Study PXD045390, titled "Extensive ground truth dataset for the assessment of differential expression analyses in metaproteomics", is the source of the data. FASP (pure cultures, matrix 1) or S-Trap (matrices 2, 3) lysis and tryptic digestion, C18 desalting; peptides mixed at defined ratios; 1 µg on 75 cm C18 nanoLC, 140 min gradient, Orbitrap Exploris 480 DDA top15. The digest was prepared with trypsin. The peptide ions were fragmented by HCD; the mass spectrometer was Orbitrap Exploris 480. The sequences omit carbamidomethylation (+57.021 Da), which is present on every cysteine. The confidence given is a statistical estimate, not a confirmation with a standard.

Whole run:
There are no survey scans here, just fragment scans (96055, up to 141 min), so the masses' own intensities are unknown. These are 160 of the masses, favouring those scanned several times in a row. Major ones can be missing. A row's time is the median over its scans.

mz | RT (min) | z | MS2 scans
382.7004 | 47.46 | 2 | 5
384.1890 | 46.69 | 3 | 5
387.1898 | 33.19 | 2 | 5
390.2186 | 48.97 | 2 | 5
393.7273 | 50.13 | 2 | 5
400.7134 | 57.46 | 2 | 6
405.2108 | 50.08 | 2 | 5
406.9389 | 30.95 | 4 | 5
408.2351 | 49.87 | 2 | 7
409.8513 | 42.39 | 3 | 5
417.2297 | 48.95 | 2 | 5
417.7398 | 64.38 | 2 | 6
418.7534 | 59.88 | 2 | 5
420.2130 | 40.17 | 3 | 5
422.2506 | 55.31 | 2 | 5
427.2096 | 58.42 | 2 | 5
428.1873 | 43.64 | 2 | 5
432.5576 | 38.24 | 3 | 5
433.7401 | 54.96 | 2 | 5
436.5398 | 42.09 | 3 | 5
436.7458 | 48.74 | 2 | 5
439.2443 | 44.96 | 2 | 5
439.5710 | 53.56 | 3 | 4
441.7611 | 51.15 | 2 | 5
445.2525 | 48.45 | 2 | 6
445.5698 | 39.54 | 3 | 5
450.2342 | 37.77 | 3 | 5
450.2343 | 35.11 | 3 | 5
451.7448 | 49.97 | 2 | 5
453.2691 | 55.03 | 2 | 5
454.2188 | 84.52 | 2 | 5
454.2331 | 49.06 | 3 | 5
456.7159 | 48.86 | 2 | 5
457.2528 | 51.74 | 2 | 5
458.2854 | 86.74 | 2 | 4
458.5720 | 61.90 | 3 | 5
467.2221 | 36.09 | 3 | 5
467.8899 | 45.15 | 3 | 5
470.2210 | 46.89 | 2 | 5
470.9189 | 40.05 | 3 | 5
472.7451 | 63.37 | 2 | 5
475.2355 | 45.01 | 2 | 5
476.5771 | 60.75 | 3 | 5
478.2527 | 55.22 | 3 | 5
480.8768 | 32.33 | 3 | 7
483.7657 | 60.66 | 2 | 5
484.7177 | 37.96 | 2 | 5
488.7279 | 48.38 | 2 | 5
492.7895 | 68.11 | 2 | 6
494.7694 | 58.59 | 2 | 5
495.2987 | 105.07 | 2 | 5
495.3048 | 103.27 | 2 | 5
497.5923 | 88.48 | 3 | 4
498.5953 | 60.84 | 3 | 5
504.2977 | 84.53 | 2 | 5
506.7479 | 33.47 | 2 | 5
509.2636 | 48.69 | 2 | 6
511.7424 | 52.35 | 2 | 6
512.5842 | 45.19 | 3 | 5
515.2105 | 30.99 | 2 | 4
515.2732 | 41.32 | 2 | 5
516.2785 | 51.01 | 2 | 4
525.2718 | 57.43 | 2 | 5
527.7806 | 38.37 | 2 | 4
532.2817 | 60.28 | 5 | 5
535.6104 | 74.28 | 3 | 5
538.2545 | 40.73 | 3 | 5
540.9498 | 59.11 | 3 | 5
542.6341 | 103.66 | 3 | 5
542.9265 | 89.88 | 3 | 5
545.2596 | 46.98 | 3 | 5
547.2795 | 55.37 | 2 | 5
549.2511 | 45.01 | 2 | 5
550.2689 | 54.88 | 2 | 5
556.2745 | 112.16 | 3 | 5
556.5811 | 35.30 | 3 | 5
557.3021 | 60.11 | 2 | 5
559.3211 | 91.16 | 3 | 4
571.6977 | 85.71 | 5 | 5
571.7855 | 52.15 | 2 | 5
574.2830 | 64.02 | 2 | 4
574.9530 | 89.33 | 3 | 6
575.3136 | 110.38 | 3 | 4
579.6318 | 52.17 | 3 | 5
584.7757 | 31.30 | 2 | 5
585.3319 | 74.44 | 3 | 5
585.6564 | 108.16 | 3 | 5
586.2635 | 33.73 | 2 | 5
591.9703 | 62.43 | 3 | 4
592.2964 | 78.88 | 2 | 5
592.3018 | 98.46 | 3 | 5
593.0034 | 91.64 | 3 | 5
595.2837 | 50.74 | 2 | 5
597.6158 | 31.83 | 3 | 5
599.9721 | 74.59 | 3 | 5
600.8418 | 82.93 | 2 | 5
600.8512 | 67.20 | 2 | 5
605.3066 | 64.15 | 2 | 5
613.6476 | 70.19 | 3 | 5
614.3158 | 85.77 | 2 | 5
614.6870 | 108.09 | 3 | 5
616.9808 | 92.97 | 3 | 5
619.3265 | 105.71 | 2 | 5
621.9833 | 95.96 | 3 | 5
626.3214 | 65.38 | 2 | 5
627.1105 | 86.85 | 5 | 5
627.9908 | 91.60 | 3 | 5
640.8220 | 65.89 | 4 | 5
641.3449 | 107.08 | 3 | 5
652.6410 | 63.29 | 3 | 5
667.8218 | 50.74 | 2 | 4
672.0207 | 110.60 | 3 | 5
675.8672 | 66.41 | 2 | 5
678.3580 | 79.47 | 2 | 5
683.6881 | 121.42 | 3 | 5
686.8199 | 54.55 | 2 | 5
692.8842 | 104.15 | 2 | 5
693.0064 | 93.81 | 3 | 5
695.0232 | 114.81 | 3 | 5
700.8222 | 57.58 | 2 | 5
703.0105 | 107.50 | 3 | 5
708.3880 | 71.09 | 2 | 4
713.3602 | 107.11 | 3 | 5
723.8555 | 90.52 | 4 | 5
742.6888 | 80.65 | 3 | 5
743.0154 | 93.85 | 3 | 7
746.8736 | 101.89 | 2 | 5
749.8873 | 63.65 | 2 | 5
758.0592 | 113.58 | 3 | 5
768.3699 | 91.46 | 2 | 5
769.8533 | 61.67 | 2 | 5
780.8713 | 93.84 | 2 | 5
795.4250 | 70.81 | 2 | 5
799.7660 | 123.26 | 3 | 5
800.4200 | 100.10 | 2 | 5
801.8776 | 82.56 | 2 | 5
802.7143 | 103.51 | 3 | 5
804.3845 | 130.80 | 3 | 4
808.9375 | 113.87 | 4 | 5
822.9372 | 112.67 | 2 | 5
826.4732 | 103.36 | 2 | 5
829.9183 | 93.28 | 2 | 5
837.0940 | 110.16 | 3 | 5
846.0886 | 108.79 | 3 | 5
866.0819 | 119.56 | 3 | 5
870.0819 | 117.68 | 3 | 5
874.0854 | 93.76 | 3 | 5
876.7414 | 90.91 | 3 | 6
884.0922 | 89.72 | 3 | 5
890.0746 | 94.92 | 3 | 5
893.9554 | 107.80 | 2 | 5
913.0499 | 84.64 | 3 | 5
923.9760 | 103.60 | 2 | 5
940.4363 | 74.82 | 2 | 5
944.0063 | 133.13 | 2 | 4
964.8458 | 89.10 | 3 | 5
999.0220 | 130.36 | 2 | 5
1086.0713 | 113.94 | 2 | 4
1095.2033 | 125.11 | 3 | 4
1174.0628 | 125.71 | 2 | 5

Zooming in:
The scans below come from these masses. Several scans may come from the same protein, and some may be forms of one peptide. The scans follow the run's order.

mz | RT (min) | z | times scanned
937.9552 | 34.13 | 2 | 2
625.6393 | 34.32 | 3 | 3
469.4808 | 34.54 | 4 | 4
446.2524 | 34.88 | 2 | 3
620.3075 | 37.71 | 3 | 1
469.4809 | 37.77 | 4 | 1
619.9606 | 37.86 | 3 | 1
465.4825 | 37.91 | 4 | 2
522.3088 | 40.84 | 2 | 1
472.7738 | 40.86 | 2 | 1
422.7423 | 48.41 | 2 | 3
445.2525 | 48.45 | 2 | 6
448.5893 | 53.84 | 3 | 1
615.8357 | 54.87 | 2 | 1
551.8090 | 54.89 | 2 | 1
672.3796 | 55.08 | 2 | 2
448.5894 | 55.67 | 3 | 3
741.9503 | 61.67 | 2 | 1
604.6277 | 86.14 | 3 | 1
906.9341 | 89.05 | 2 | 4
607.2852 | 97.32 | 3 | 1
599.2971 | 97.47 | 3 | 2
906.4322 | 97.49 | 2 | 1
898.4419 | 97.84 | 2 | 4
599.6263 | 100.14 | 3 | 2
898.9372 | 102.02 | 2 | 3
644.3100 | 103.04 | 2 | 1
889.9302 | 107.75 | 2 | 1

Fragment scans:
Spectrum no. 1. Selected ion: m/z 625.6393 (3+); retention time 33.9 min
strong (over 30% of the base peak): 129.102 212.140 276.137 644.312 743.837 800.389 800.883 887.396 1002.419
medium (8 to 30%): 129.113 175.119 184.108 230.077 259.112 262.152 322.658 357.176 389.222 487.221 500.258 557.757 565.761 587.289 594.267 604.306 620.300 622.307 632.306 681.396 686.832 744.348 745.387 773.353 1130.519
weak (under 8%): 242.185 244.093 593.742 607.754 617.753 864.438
Rank 1: M[+15.9949]KLNEIKDNEGSTHSR
Confidence: 0.99
Identified fragments: 175.12 y1; 262.15 y2; 500.26 y4; 587.29 y5; 644.31 y6; 322.66 y6 2+; 773.35 y7; 887.40 y8; 1002.42 y9; 1130.52 y10; 565.76 y10 2+; 622.31 y11 2+; 686.83 y12 2+; 743.84 y13 2+; 800.39 y14 2+; 864.44 y15 2+; 276.14 b2; 389.22 b3; 632.31 b5; 745.39 b6; 212.14 b2-CH4SO; 259.11 b2-NH3; 681.40 b6-CH4SO; 604.31 precursor-CH4SO 3+; 230.08 internal DN; 242.19 internal KL; 244.09 internal NE; 357.18 internal LNE; 129.11 imm R; 800.88 y14 2+ isotope

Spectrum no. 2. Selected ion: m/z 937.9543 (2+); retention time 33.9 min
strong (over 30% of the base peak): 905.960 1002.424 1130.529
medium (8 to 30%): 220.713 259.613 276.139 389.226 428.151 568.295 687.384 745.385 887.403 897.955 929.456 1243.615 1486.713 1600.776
The same neutral mass as scan 1, at another charge and at about the same time. Shared peaks include that scan's b2, b3, b6, y8, y9 and y10.
Rank 1: M[+15.9949]KLNEIKDNEGSTHSR
Confidence: 0.90
Identified fragments: 887.40 y8; 1002.42 y9; 1130.53 y10; 1243.62 y11; 1486.71 y13; 276.14 b2; 389.23 b3; 745.39 b6; 905.96 precursor-CH4SO 2+; 929.46 precursor-NH3 2+

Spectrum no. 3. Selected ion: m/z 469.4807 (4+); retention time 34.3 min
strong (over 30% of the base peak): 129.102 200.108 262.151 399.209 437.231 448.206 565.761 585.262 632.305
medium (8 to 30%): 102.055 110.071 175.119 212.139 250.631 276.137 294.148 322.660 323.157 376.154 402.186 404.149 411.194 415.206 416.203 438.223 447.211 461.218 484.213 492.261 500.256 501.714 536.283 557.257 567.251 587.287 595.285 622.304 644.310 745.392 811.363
The same neutral mass as scan 1, at another charge and at about the same time. Shared peaks include that scan's y1, y2, y4, y5, y6, y6 2+, y10 2+ and y11 2+.
Rank 1: M[+15.9949]KLNEIKDNEGSTHSR
Confidence: 0.99
Identified fragments: 175.12 y1; 262.15 y2; 399.21 y3; 200.11 y3 2+; 500.26 y4; 250.63 y4 2+; 587.29 y5; 294.15 y5 2+; 644.31 y6; 322.66 y6 2+; 501.71 y9 2+; 565.76 y10 2+; 622.30 y11 2+; 415.21 y11 3+; 276.14 b2; 632.31 b5; 745.39 b6; 212.14 b2-CH4SO; 102.06 imm E; 110.07 imm H

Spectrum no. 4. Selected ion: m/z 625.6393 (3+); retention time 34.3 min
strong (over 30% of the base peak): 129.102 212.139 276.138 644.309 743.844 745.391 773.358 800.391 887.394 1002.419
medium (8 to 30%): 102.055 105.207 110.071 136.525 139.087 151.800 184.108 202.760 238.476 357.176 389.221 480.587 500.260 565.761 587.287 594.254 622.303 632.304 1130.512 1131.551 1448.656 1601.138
Same precursor as scan 1 and at about the same time. The peaks in common include that scan's y7, y8, y9, y10, y10 2+, y11 2+, y13 2+ and y14 2+.
Rank 1: M[+15.9949]KLNEIKDNEGSTHSR
Confidence: 0.99
Identified fragments: 500.26 y4; 587.29 y5; 644.31 y6; 773.36 y7; 887.39 y8; 1002.42 y9; 1130.51 y10; 565.76 y10 2+; 622.30 y11 2+; 743.84 y13 2+; 800.39 y14 2+; 276.14 b2; 389.22 b3; 632.30 b5; 745.39 b6; 212.14 b2-CH4SO; 357.18 internal LNE; 102.06 imm E; 110.07 imm H

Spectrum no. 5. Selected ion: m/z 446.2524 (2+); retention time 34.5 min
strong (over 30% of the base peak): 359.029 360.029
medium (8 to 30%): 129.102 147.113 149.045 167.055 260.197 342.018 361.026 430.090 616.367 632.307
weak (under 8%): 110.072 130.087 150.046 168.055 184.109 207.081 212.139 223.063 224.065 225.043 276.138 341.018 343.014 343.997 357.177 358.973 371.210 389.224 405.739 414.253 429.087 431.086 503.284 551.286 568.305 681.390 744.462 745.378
Against scan 1, the neutral mass is about 983.41 Da lighter. Recurring here: that scan's b2, b3 and b5. Shifted by that mass: scan 1's y10 to 147.11 (y1 here).
Rank 1: M[+15.9949]KLNEIK
Confidence: 0.99
Identified fragments: 147.11 y1; 260.20 y2; 503.28 y4; 616.37 y5; 744.46 y6; 276.14 b2; 389.22 b3; 632.31 b5; 129.10 y1-H2O; 130.09 y1-NH3; 212.14 b2-CH4SO; 371.21 b3-H2O; 568.31 b5-CH4SO; 681.39 b6-CH4SO; 414.25 precursor-CH4SO 2+

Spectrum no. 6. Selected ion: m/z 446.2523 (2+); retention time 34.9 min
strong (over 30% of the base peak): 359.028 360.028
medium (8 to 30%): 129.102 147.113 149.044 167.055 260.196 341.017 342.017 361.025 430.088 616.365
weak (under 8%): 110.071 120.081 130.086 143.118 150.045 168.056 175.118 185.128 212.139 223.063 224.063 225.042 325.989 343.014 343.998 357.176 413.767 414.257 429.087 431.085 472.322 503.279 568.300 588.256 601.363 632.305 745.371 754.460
Same precursor as scan 5 and at about the same time. Shared peaks include that scan's b5, y1, y2, y4 and y5.
Rank 1: M[+15.9949]KLNEIK
Confidence: 0.90
Identified fragments: 147.11 y1; 260.20 y2; 503.28 y4; 616.37 y5; 632.31 b5; 129.10 y1-H2O; 130.09 y1-NH3; 212.14 b2-CH4SO

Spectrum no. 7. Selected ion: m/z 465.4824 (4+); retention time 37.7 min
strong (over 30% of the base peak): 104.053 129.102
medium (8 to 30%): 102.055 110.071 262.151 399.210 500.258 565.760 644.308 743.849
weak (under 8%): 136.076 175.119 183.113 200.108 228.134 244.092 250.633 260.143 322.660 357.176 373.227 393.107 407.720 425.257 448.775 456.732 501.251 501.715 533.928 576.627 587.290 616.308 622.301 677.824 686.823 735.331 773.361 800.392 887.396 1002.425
Against scan 3, this peptide measures about 15.99 Da lighter. Recurring here: scan 3's y4, y4 2+, y5, y6, y6 2+, y9 2+, y10 2+ and y11 2+. Shifted by that mass: that scan's b2 to 260.14, b5 to 616.31.
Rank 1: MKLNEIKDNEGSTHSR
Confidence: 0.99
Identified fragments: 175.12 y1; 262.15 y2; 399.21 y3; 200.11 y3 2+; 500.26 y4; 250.63 y4 2+; 587.29 y5; 644.31 y6; 322.66 y6 2+; 773.36 y7; 887.40 y8; 1002.43 y9; 501.72 y9 2+; 565.76 y10 2+; 622.30 y11 2+; 686.82 y12 2+; 743.85 y13 2+; 800.39 y14 2+; 533.93 y14 3+; 576.63 y15 3+; 260.14 b2; 373.23 b3; 616.31 b5; 677.82 y12-H2O 2+; 735.33 y13-NH3 2+; 228.13 internal LN; 244.09 internal NE; 357.18 internal LNE; 102.06 imm E; 104.05 imm M; 110.07 imm H

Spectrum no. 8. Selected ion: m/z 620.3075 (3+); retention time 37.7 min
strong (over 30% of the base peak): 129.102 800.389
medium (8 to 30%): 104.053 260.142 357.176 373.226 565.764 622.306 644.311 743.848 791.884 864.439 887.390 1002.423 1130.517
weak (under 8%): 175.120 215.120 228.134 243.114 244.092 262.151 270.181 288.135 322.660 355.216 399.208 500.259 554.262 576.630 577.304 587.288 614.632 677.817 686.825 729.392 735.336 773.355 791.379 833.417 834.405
The same neutral mass as scan 7, at another charge and at about the same time. The peaks in common include that scan's y8, y9, y10 2+, y11 2+, y12 2+, y13 2+, y14 2+ and y15 3+.
Rank 1: MKLNEIKDNEGSTHSR
Confidence: 0.99
Identified fragments: 175.12 y1; 262.15 y2; 399.21 y3; 500.26 y4; 587.29 y5; 644.31 y6; 322.66 y6 2+; 773.36 y7; 887.39 y8; 1002.42 y9; 1130.52 y10; 565.76 y10 2+; 622.31 y11 2+; 686.83 y12 2+; 743.85 y13 2+; 800.39 y14 2+; 864.44 y15 2+; 576.63 y15 3+; 260.14 b2; 373.23 b3; 729.39 b6; 677.82 y12-H2O 2+; 735.34 y13-NH3 2+; 791.38 y14-H2O 2+; 791.88 y14-NH3 2+; 243.11 b2-NH3; 355.22 b3-H2O; 614.63 precursor-NH3 3+; 228.13 internal LN; 244.09 internal NE; 357.18 internal LNE; 104.05 imm M

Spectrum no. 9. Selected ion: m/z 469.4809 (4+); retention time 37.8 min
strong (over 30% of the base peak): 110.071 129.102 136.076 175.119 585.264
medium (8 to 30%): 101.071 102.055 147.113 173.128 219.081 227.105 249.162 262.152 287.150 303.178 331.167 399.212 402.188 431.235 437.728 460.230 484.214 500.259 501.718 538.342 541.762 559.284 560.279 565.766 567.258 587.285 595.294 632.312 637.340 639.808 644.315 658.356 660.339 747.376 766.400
The same precursor as scan 3, but 3 min later. Shared peaks include scan 3's b5, y1, y2, y3, y4, y6, y9 2+ and y10 2+.
Rank 1: M[+15.9949]KLNEIKDNEGSTHSR
Confidence: 0.99
Identified fragments: 175.12 y1; 262.15 y2; 399.21 y3; 500.26 y4; 644.32 y6; 501.72 y9 2+; 565.77 y10 2+; 632.31 b5; 102.06 imm E; 110.07 imm H

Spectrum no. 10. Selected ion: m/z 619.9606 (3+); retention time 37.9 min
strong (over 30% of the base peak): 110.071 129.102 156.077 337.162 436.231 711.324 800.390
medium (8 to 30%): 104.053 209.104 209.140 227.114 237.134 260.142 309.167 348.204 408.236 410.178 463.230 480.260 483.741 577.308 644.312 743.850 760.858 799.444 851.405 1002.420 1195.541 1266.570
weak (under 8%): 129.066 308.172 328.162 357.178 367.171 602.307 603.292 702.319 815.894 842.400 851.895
Rank 1: none found

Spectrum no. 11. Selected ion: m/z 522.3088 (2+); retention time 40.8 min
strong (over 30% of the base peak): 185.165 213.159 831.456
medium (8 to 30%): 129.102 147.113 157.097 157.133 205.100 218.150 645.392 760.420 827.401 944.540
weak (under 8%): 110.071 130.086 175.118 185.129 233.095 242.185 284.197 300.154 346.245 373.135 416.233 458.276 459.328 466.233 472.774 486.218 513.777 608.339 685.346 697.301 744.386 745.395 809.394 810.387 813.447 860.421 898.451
Rank 1: VLADGEIKAK
Confidence: 0.50
Also possible: VLADGELKAK, probability 0.50
The sequence fits with Ile and with Leu.
Identified fragments (first sequence): 147.11 y1; 218.15 y2; 346.25 y3; 459.33 y4; 645.39 y6; 760.42 y7; 831.46 y8; 416.23 y8 2+; 944.54 y9; 472.77 y9 2+; 213.16 b2; 284.20 b3; 129.10 y1-H2O; 130.09 y1-NH3; 813.45 y8-H2O; 185.17 a2; 157.13 internal LA-CO; 185.13 internal LA; 242.19 internal IK; 300.15 internal LAD; 373.14 internal ADGE

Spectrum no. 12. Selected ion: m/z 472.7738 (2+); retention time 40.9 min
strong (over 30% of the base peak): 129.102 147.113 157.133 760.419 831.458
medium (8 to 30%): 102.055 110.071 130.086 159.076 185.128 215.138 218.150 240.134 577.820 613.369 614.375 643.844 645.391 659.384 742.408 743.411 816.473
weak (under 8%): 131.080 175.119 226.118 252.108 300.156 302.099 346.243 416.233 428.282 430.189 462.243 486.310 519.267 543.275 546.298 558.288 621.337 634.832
Rank 1: LADGEIKAK
Confidence: 0.50
Also possible: LADGELKAK, probability 0.50
The sequence fits with Ile and with Leu.
Identified fragments (first sequence): 147.11 y1; 218.15 y2; 346.24 y3; 645.39 y6; 760.42 y7; 831.46 y8; 416.23 y8 2+; 185.13 b2; 300.16 b3; 129.10 y1-H2O; 130.09 y1-NH3; 742.41 y7-H2O; 157.13 a2; 302.10 internal DGE; 102.06 imm E

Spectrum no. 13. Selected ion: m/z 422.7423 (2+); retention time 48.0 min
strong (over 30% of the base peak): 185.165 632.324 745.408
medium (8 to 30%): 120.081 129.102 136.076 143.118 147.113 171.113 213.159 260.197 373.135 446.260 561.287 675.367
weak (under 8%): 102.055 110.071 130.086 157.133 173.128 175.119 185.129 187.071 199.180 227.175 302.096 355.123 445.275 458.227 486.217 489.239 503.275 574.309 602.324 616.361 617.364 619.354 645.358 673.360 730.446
Rank 1: VLADGEIK
Confidence: 0.65
Also possible: VLADGELK, probability 0.30
The sequence fits with Ile and with Leu.
Identified fragments (first sequence): 147.11 y1; 260.20 y2; 446.26 y4; 561.29 y5; 632.32 y6; 745.41 y7; 213.16 b2; 129.10 y1-H2O; 130.09 y1-NH3; 185.17 a2; 157.13 internal LA-CO; 185.13 internal LA; 187.07 internal AD; 302.10 internal DGE; 373.14 internal ADGE; 102.06 imm E

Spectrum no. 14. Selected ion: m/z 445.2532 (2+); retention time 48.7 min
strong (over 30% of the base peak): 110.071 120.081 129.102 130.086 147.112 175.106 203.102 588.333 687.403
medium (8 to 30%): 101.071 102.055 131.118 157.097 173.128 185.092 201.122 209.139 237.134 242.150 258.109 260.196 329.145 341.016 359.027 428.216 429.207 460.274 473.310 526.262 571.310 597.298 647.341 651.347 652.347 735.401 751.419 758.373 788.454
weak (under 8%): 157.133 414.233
Rank 1: TTVDAAALK
Confidence: 0.99
Identified fragments: 147.11 y1; 260.20 y2; 473.31 y5; 588.33 y6; 687.40 y7; 788.45 y8; 203.10 b2; 129.10 y1-H2O; 130.09 y1-NH3; 571.31 y6-NH3; 185.09 b2-H2O; 175.11 a2; 173.13 internal TV-CO; 201.12 internal TV; 258.11 internal DAA; 329.15 internal DAAA
Looks chimeric with: AKNDPAFQAELK (3+), giving 429.21 b4; 460.27 y4; 526.26 b5; 597.30 b6; 735.40 y6

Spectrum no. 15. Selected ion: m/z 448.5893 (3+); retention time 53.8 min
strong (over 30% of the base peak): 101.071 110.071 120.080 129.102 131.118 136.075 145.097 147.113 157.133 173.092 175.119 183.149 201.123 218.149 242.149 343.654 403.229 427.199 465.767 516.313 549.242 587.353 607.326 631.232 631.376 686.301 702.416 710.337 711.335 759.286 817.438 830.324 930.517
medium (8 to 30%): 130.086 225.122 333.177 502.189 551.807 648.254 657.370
Rank 1: IQTAIDAGKLDAK
Confidence: 0.99
Identified fragments: 147.11 y1; 218.15 y2; 333.18 y3; 631.38 y6; 702.42 y7; 817.44 y8; 930.52 y9; 465.77 y9 2+; 551.81 y11 2+; 242.15 b2; 129.10 y1-H2O; 130.09 y1-NH3; 201.12 y2-NH3; 607.33 y12-NH3 2+; 225.12 b2-NH3; 101.07 imm Q
Looks chimeric with: DRDDEQAILDR (3+), giving 175.12 y1; 403.23 y3; 502.19 b4; 516.31 y4; 587.35 y5; 631.23 b5; 759.29 b6; 830.32 b7

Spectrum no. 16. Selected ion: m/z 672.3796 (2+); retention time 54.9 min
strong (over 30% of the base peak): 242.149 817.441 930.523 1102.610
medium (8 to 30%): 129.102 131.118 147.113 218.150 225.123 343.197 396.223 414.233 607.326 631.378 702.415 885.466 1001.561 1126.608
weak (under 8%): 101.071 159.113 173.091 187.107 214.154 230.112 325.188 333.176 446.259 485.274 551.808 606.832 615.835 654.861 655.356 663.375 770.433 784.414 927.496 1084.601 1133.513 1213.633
Same neutral mass as scan 15, at another charge. Shared peaks include that scan's y1, y2, y3, y6, y7, y8, y9 and y11 2+.
Rank 1: IQTAIDAGKLDAK
Confidence: 0.99
Identified fragments: 147.11 y1; 218.15 y2; 333.18 y3; 446.26 y4; 631.38 y6; 702.42 y7; 817.44 y8; 930.52 y9; 1001.56 y10; 1102.61 y11; 551.81 y11 2+; 615.84 y12 2+; 242.15 b2; 343.20 b3; 414.23 b4; 1126.61 b11; 129.10 y1-H2O; 1084.60 y11-H2O; 1213.63 y12-NH3; 606.83 y12-H2O 2+; 607.33 y12-NH3 2+; 225.12 b2-NH3; 325.19 b3-H2O; 396.22 b4-H2O; 214.15 a2; 663.38 precursor-H2O 2+; 173.09 internal TA; 230.11 internal QT; 101.07 imm Q

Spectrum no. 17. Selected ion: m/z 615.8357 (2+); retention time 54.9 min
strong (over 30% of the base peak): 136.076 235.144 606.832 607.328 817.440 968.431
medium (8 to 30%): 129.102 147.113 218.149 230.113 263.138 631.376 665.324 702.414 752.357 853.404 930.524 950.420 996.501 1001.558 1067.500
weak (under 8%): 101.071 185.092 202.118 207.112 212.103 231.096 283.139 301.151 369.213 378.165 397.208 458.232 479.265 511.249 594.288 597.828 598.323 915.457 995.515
Compared with scan 16, this peptide measures about 113.09 Da lighter. Recurring here: that scan's y1, y2, y6, y7, y8, y9 and y10. Moved by the same mass: that scan's b3 to 230.11 (b2 here), b4 to 301.15 (b3 here).
Rank 1: QTAIDAGKLDAK
Confidence: 0.99
Identified fragments: 147.11 y1; 218.15 y2; 631.38 y6; 702.41 y7; 817.44 y8; 930.52 y9; 1001.56 y10; 230.11 b2; 301.15 b3; 129.10 y1-H2O; 212.10 b2-H2O; 283.14 b3-H2O; 397.21 b4-NH3; 511.25 b5-H2O; 995.52 b10-H2O; 996.50 b10-NH3; 101.07 a1; 202.12 a2; 606.83 precursor-H2O 2+; 607.33 precursor-NH3 2+

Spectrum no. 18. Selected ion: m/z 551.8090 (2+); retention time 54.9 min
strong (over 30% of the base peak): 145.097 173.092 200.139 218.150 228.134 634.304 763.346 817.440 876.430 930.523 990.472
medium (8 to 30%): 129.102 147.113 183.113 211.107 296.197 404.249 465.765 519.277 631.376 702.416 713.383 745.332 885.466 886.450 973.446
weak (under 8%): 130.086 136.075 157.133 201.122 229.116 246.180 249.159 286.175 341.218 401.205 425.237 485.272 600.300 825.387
Relative to scan 17, this peptide measures about 128.05 Da lighter. Recurring here: that scan's y1, y2, y6, y7, y8 and y9. Shifted by that mass: scan 17's b3 to 173.09 (b2 here).
Rank 1: TAIDAGKLDAK
Confidence: 0.99
Identified fragments: 147.11 y1; 218.15 y2; 631.38 y6; 702.42 y7; 817.44 y8; 930.52 y9; 465.77 y9 2+; 173.09 b2; 286.18 b3; 401.21 b4; 885.47 b9; 129.10 y1-H2O; 130.09 y1-NH3; 200.14 y2-H2O; 201.12 y2-NH3; 145.10 a2

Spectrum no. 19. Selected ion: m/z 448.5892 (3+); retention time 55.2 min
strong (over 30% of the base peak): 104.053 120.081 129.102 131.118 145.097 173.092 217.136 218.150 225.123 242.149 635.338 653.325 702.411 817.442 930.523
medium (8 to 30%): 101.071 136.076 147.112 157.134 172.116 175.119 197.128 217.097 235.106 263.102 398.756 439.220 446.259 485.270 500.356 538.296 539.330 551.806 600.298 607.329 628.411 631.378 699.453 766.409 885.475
Same precursor as scan 15. Recurring here: that scan's b2, y1, y2, y6, y7, y8, y9 and y11 2+.
Rank 1: IQTAIDAGKLDAK
Confidence: 0.99
Identified fragments: 147.11 y1; 218.15 y2; 446.26 y4; 631.38 y6; 702.41 y7; 817.44 y8; 930.52 y9; 551.81 y11 2+; 242.15 b2; 129.10 y1-H2O; 607.33 y12-NH3 2+; 225.12 b2-NH3; 101.07 imm Q

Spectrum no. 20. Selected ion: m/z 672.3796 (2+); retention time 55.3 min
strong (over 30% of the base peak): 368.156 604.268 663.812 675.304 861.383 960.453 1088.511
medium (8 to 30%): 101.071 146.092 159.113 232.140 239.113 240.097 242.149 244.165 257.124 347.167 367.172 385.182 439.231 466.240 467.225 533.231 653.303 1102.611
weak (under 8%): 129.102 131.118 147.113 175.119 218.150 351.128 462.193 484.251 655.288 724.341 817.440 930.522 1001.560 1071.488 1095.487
Same precursor as scan 16 and at about the same time. The peaks in common include that scan's b2, y1, y2, y8, y9, y10 and y11.
Rank 1: IQTAIDAGKLDAK
Confidence: 0.90
Identified fragments: 147.11 y1; 218.15 y2; 817.44 y8; 930.52 y9; 1001.56 y10; 1102.61 y11; 242.15 b2; 129.10 y1-H2O; 101.07 imm Q
Looks chimeric with: QQQVWAAADDGR (2+), giving 175.12 y1; 232.14 y2; 257.12 b2; 347.17 y3; 385.18 b3; 462.19 y4; 484.25 b4; 533.23 y5; 604.27 y6; 675.30 y7; 861.38 y8; 960.45 y9; 1088.51 y10

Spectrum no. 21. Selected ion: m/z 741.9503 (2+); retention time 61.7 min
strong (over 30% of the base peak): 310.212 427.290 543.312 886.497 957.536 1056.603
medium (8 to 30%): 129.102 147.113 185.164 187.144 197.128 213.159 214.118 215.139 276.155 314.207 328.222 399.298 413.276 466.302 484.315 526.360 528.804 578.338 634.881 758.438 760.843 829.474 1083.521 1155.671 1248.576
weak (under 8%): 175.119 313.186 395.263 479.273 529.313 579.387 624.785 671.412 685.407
Rank 1: ITIVVAGASKPAVEK
Confidence: 0.99
Identified fragments: 147.11 y1; 276.16 y2; 543.31 y5; 671.41 y6; 758.44 y7; 829.47 y8; 886.50 y9; 957.54 y10; 479.27 y10 2+; 1056.60 y11; 528.80 y11 2+; 1155.67 y12; 578.34 y12 2+; 634.88 y13 2+; 685.41 y14 2+; 215.14 b2; 328.22 b3; 427.29 b4; 526.36 b5; 129.10 y1-H2O; 197.13 b2-H2O; 310.21 b3-H2O; 579.39 b6-H2O; 187.14 a2; 399.30 a4; 185.16 internal IV-CO; 213.16 internal IV; 313.19 internal SKP; 314.21 internal TIV; 413.28 internal TIVV

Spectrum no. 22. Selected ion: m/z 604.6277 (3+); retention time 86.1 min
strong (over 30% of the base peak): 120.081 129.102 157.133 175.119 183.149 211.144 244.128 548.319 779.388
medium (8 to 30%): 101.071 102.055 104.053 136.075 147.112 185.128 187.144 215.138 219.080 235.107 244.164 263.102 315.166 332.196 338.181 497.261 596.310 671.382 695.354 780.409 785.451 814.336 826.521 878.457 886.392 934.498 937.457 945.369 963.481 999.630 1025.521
Rank 1: SGVAINGFEGGQM[+15.9949]PIYR
Confidence: 0.90
Identified fragments: 175.12 y1; 338.18 y2; 548.32 y4; 695.35 y5; 937.46 y8; 244.13 b3; 315.17 b4; 101.07 imm Q; 102.06 imm E; 104.05 imm M; 120.08 imm F; 136.08 imm Y

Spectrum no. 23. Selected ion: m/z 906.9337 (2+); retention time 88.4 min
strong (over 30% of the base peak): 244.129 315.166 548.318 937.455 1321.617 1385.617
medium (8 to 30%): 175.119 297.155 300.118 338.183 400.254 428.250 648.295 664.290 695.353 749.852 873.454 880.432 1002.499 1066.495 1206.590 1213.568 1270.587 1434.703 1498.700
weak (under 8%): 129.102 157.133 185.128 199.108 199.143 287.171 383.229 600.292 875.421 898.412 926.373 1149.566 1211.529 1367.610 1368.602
Relative to scan 22, the neutral mass is about 0.99 Da heavier. Shared peaks include that scan's b3, b4, y1, y2, y4, y5 and y8.
Rank 1: SGVAIN[+0.9840]GFEGGQM[+15.9949]PIYR
Confidence: 0.99
Identified fragments: 175.12 y1; 338.18 y2; 548.32 y4; 695.35 y5; 880.43 y7; 937.46 y8; 1066.50 y9; 1213.57 y10; 1270.59 y11; 1385.62 y12; 1498.70 y13; 749.85 y13 2+; 244.13 b3; 315.17 b4; 428.25 b5; 600.29 b7; 873.45 y8-CH4SO; 1002.50 y9-CH4SO; 1149.57 y10-CH4SO; 1206.59 y11-CH4SO; 1321.62 y12-CH4SO; 1367.61 y12-H2O; 1434.70 y13-CH4SO; 297.16 b4-H2O; 287.17 a4; 400.25 a5; 898.41 precursor-NH3 2+; 157.13 internal AI-CO; 185.13 internal AI; 1368.60 y12-H2O isotope

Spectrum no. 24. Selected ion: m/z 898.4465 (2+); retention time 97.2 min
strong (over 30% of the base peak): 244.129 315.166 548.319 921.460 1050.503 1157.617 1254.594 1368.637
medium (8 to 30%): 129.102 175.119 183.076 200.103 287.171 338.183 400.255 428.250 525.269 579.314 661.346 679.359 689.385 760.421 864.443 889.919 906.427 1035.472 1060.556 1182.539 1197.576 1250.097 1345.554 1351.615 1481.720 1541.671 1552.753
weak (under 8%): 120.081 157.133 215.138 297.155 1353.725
Relative to scan 22, the neutral mass is about 15.98 Da lighter. Shared peaks include that scan's b3, b4, y1, y2 and y4. Shifted by that mass: scan 22's y5 to 679.36, y8 to 921.46.
Rank 1: SGVAINGFEGGQMPIYR
Confidence: 0.99
Identified fragments: 175.12 y1; 338.18 y2; 548.32 y4; 679.36 y5; 864.44 y7; 921.46 y8; 1050.50 y9; 1197.58 y10; 1254.59 y11; 1368.64 y12; 1481.72 y13; 1552.75 y14; 244.13 b3; 315.17 b4; 428.25 b5; 1351.62 y12-NH3; 297.16 b4-H2O; 525.27 b6-NH3; 287.17 a4; 400.26 a5; 120.08 imm F

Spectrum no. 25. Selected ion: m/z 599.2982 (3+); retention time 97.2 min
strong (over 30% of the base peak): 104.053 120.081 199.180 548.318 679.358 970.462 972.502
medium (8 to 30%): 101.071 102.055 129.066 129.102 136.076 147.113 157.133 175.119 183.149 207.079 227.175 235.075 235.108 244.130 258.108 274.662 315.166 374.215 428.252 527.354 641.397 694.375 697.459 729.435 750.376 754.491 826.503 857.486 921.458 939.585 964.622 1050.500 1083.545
The same neutral mass as scan 24, in a different charge state and at about the same time. Recurring here: scan 24's b3, b4, b5, y1, y4, y5, y8 and y9.
Rank 1: SGVAINGFEGGQMPIYR
Confidence: 0.99
Identified fragments: 175.12 y1; 548.32 y4; 274.66 y4 2+; 679.36 y5; 921.46 y8; 1050.50 y9; 244.13 b3; 315.17 b4; 428.25 b5; 101.07 imm Q; 102.06 imm E; 104.05 imm M; 120.08 imm F; 136.08 imm Y
Looks chimeric with: AGELEGIPLGIK (2+), giving 129.07 b2; 147.11 y1; 258.11 b3; 527.35 y5; 697.46 y7; 826.50 y8; 939.59 y9

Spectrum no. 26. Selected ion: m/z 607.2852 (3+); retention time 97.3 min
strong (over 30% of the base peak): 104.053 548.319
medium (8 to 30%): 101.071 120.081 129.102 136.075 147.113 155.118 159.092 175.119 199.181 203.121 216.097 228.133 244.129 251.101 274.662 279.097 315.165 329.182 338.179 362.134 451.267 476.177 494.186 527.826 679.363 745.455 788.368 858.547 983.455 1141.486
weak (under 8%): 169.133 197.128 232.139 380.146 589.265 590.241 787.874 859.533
Rank 1: SGVAINGFEGGQMPIYR and an aluminium ion in place of three protons (+23.958 Da), position not fixed by the fragments
Confidence: 0.40
Identified fragments: 175.12 y1; 338.18 y2; 451.27 y3; 548.32 y4; 274.66 y4 2+; 679.36 y5; 244.13 b3; 315.17 b4; 1141.49 b12; 228.13 internal IN; 101.07 imm Q; 104.05 imm M; 120.08 imm F; 136.08 imm Y

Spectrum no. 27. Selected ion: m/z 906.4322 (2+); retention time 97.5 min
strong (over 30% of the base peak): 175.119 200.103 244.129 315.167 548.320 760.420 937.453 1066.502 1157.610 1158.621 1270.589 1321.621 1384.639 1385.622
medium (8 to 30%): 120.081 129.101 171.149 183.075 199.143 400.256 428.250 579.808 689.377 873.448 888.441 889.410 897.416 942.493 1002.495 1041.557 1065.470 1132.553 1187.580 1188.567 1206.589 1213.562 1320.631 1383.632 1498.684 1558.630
Same neutral mass as scan 22, in a different charge state, but 11 min later. The peaks in common include scan 22's b3, b4, y1, y4 and y8.
Rank 1: SGVAINGFEGGQM[+15.9949]PIYR
Confidence: 0.90
Identified fragments: 175.12 y1; 548.32 y4; 937.45 y8; 1066.50 y9; 1213.56 y10; 1270.59 y11; 1384.64 y12; 244.13 b3; 315.17 b4; 428.25 b5; 1002.50 y9-CH4SO; 1206.59 y11-CH4SO; 1320.63 y12-CH4SO; 400.26 a5; 120.08 imm F

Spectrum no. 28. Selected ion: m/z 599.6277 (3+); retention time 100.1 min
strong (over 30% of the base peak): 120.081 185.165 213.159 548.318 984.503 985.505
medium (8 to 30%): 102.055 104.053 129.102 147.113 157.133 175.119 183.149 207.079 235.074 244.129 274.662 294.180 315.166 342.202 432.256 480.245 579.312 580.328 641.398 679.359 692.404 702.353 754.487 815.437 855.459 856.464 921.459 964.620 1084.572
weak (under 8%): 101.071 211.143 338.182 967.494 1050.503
Compared with scan 24, the neutral mass is about 0.98 Da heavier. The peaks in common include scan 24's b3, b4, y1, y2, y4, y5, y8 and y9.
Rank 1: SGVAIN[+0.9840]GFEGGQMPIYR
Confidence: 0.90
Identified fragments: 175.12 y1; 338.18 y2; 548.32 y4; 274.66 y4 2+; 679.36 y5; 921.46 y8; 1050.50 y9; 244.13 b3; 315.17 b4; 101.07 imm Q; 102.06 imm E; 104.05 imm M; 120.08 imm F

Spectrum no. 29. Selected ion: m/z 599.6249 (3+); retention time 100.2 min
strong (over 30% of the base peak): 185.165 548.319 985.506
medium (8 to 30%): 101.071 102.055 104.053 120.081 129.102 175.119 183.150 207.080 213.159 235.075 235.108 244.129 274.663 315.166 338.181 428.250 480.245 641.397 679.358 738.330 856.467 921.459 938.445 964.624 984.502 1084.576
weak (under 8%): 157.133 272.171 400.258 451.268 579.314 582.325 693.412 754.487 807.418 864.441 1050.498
Same precursor as scan 28 and at about the same time. The peaks in common include that scan's b4, y1, y2, y4, y4 2+, y5, y8 and y9.
Rank 1: SGVAIN[+0.9840]GFEGGQMPIYR
Confidence: 0.95
Identified fragments: 175.12 y1; 338.18 y2; 451.27 y3; 548.32 y4; 274.66 y4 2+; 679.36 y5; 807.42 y6; 864.44 y7; 921.46 y8; 1050.50 y9; 244.13 b3; 315.17 b4; 428.25 b5; 400.26 a5; 101.07 imm Q; 102.06 imm E; 104.05 imm M; 120.08 imm F

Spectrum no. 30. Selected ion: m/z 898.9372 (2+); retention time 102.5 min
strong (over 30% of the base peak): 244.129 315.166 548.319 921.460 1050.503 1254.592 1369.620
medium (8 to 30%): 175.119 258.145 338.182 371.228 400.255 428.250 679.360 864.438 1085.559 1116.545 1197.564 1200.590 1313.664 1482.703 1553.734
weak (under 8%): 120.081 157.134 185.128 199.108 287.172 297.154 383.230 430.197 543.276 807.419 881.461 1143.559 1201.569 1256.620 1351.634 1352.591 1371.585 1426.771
The same neutral mass as scan 28, at another charge, but 2 min later. Recurring here: scan 28's b3, b4, y1, y2, y4, y5, y8 and y9.
Rank 1: SGVAIN[+0.9840]GFEGGQMPIYR
Confidence: 0.99
Identified fragments: 175.12 y1; 338.18 y2; 548.32 y4; 679.36 y5; 807.42 y6; 864.44 y7; 921.46 y8; 1050.50 y9; 1197.56 y10; 1254.59 y11; 1369.62 y12; 1482.70 y13; 1553.73 y14; 244.13 b3; 315.17 b4; 428.25 b5; 543.28 b6; 1352.59 y12-NH3; 297.15 b4-H2O; 287.17 a4; 400.26 a5; 157.13 internal AI-CO; 185.13 internal AI; 120.08 imm F

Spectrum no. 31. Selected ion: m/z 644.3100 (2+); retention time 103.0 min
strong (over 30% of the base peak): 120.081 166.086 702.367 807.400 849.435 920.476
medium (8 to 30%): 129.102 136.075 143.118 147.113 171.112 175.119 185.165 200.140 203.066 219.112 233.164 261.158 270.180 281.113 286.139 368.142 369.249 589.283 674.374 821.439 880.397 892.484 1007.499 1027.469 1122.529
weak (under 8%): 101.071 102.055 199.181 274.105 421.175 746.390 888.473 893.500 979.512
Rank 1: RGFNNIFASDF
Confidence: 0.99
Identified fragments: 166.09 y1; 281.11 y2; 368.14 y3; 589.28 b5; 702.37 b6; 849.44 b7; 920.48 b8; 1007.50 b9; 1122.53 b10; 421.18 y4-H2O; 286.14 b5-H2O 2+; 674.37 a6; 821.44 a7; 979.51 a9; 203.07 internal SD; 219.11 internal FA; 233.16 internal IF-CO; 261.16 internal IF; 274.11 internal ASD; 120.08 imm F

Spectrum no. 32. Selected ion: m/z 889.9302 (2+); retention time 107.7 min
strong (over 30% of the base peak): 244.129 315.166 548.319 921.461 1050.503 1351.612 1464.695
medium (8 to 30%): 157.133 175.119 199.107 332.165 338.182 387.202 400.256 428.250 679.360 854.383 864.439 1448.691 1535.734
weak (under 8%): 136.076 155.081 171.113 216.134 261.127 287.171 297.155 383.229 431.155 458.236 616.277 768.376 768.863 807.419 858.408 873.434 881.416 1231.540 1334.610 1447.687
Compared with scan 25, the neutral mass is about 17.03 Da lighter. The peaks in common include scan 25's b3, b4, b5, y1, y4, y5, y8 and y9.
Rank 1: SGVAIN[-17.0265]GFEGGQMPIYR
Confidence: 0.70
Identified fragments: 175.12 y1; 338.18 y2; 548.32 y4; 679.36 y5; 807.42 y6; 864.44 y7; 921.46 y8; 1050.50 y9; 1351.61 y12; 1464.70 y13; 1535.73 y14; 768.38 y14 2+; 244.13 b3; 315.17 b4; 428.25 b5; 1231.54 b13; 297.16 b4-H2O; 216.13 a3; 287.17 a4; 400.26 a5; 881.42 precursor-NH3 2+; 171.11 internal VA; 431.16 internal N[-17.0265]GFE; 136.08 imm Y

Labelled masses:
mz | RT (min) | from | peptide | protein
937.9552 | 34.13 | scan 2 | M[+15.9949]KLNEIKDNEGSTHSR | rplO
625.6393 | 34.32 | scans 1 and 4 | M[+15.9949]KLNEIKDNEGSTHSR | rplO
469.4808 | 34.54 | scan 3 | M[+15.9949]KLNEIKDNEGSTHSR | rplO
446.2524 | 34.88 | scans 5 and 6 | M[+15.9949]KLNEIK | rplO
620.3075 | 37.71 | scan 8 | MKLNEIKDNEGSTHSR | rplO
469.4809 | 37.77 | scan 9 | M[+15.9949]KLNEIKDNEGSTHSR | rplO
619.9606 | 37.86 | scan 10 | unknown | -
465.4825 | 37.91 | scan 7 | MKLNEIKDNEGSTHSR | rplO
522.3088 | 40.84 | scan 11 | VLADGEIKAK (I or L uncertain) | rplO
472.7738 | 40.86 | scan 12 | LADGEIKAK (I or L uncertain) | rplO
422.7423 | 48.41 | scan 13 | VLADGEIK (I or L uncertain) | rplO
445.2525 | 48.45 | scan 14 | TTVDAAALK | rplO
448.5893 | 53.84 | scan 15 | IQTAIDAGKLDAK | rplO
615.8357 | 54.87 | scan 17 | QTAIDAGKLDAK | rplO
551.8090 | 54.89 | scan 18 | TAIDAGKLDAK | rplO
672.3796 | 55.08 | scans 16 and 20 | IQTAIDAGKLDAK | rplO
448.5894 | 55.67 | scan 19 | IQTAIDAGKLDAK | rplO
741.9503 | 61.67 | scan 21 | ITIVVAGASKPAVEK | rplO
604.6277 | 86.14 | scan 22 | SGVAINGFEGGQM[+15.9949]PIYR | rplO
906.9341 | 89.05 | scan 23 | SGVAIN[+0.9840]GFEGGQM[+15.9949]PIYR | rplO
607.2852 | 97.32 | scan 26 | SGVAINGFEGGQMPIYR with an aluminium ion in place of three protons (+23.958 Da) (unlocalised) (only a guess) | rplO, if the peptide is right
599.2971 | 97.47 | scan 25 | SGVAINGFEGGQMPIYR | rplO
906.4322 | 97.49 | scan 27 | SGVAINGFEGGQM[+15.9949]PIYR | rplO
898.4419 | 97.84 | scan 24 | SGVAINGFEGGQMPIYR | rplO
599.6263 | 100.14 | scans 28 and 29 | SGVAIN[+0.9840]GFEGGQMPIYR | rplO
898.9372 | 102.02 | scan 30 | SGVAIN[+0.9840]GFEGGQMPIYR | rplO
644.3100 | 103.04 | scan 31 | RGFNNIFASDF | rplO
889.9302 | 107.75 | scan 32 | SGVAIN[-17.0265]GFEGGQMPIYR (uncertain) | rplO, if the peptide is right

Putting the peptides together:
- Scans 1, 2, 3, 4, 5, 6, 7, 8, 9, 11, 12, 13, 14, 15, 16, 17, 18, 19, 20, 21, 22, 23, 24, 25, 27, 28, 29, 30 and 31: 12 peptides of Large ribosomal subunit protein uL15 (rplO, Q1MIC2, Rhizobium johnstonii). These scans cover residues 1-16, 42-58, 63-73, 81-102 and 116-140 of its 158 residues. Scans 26 and 32 may belong here too.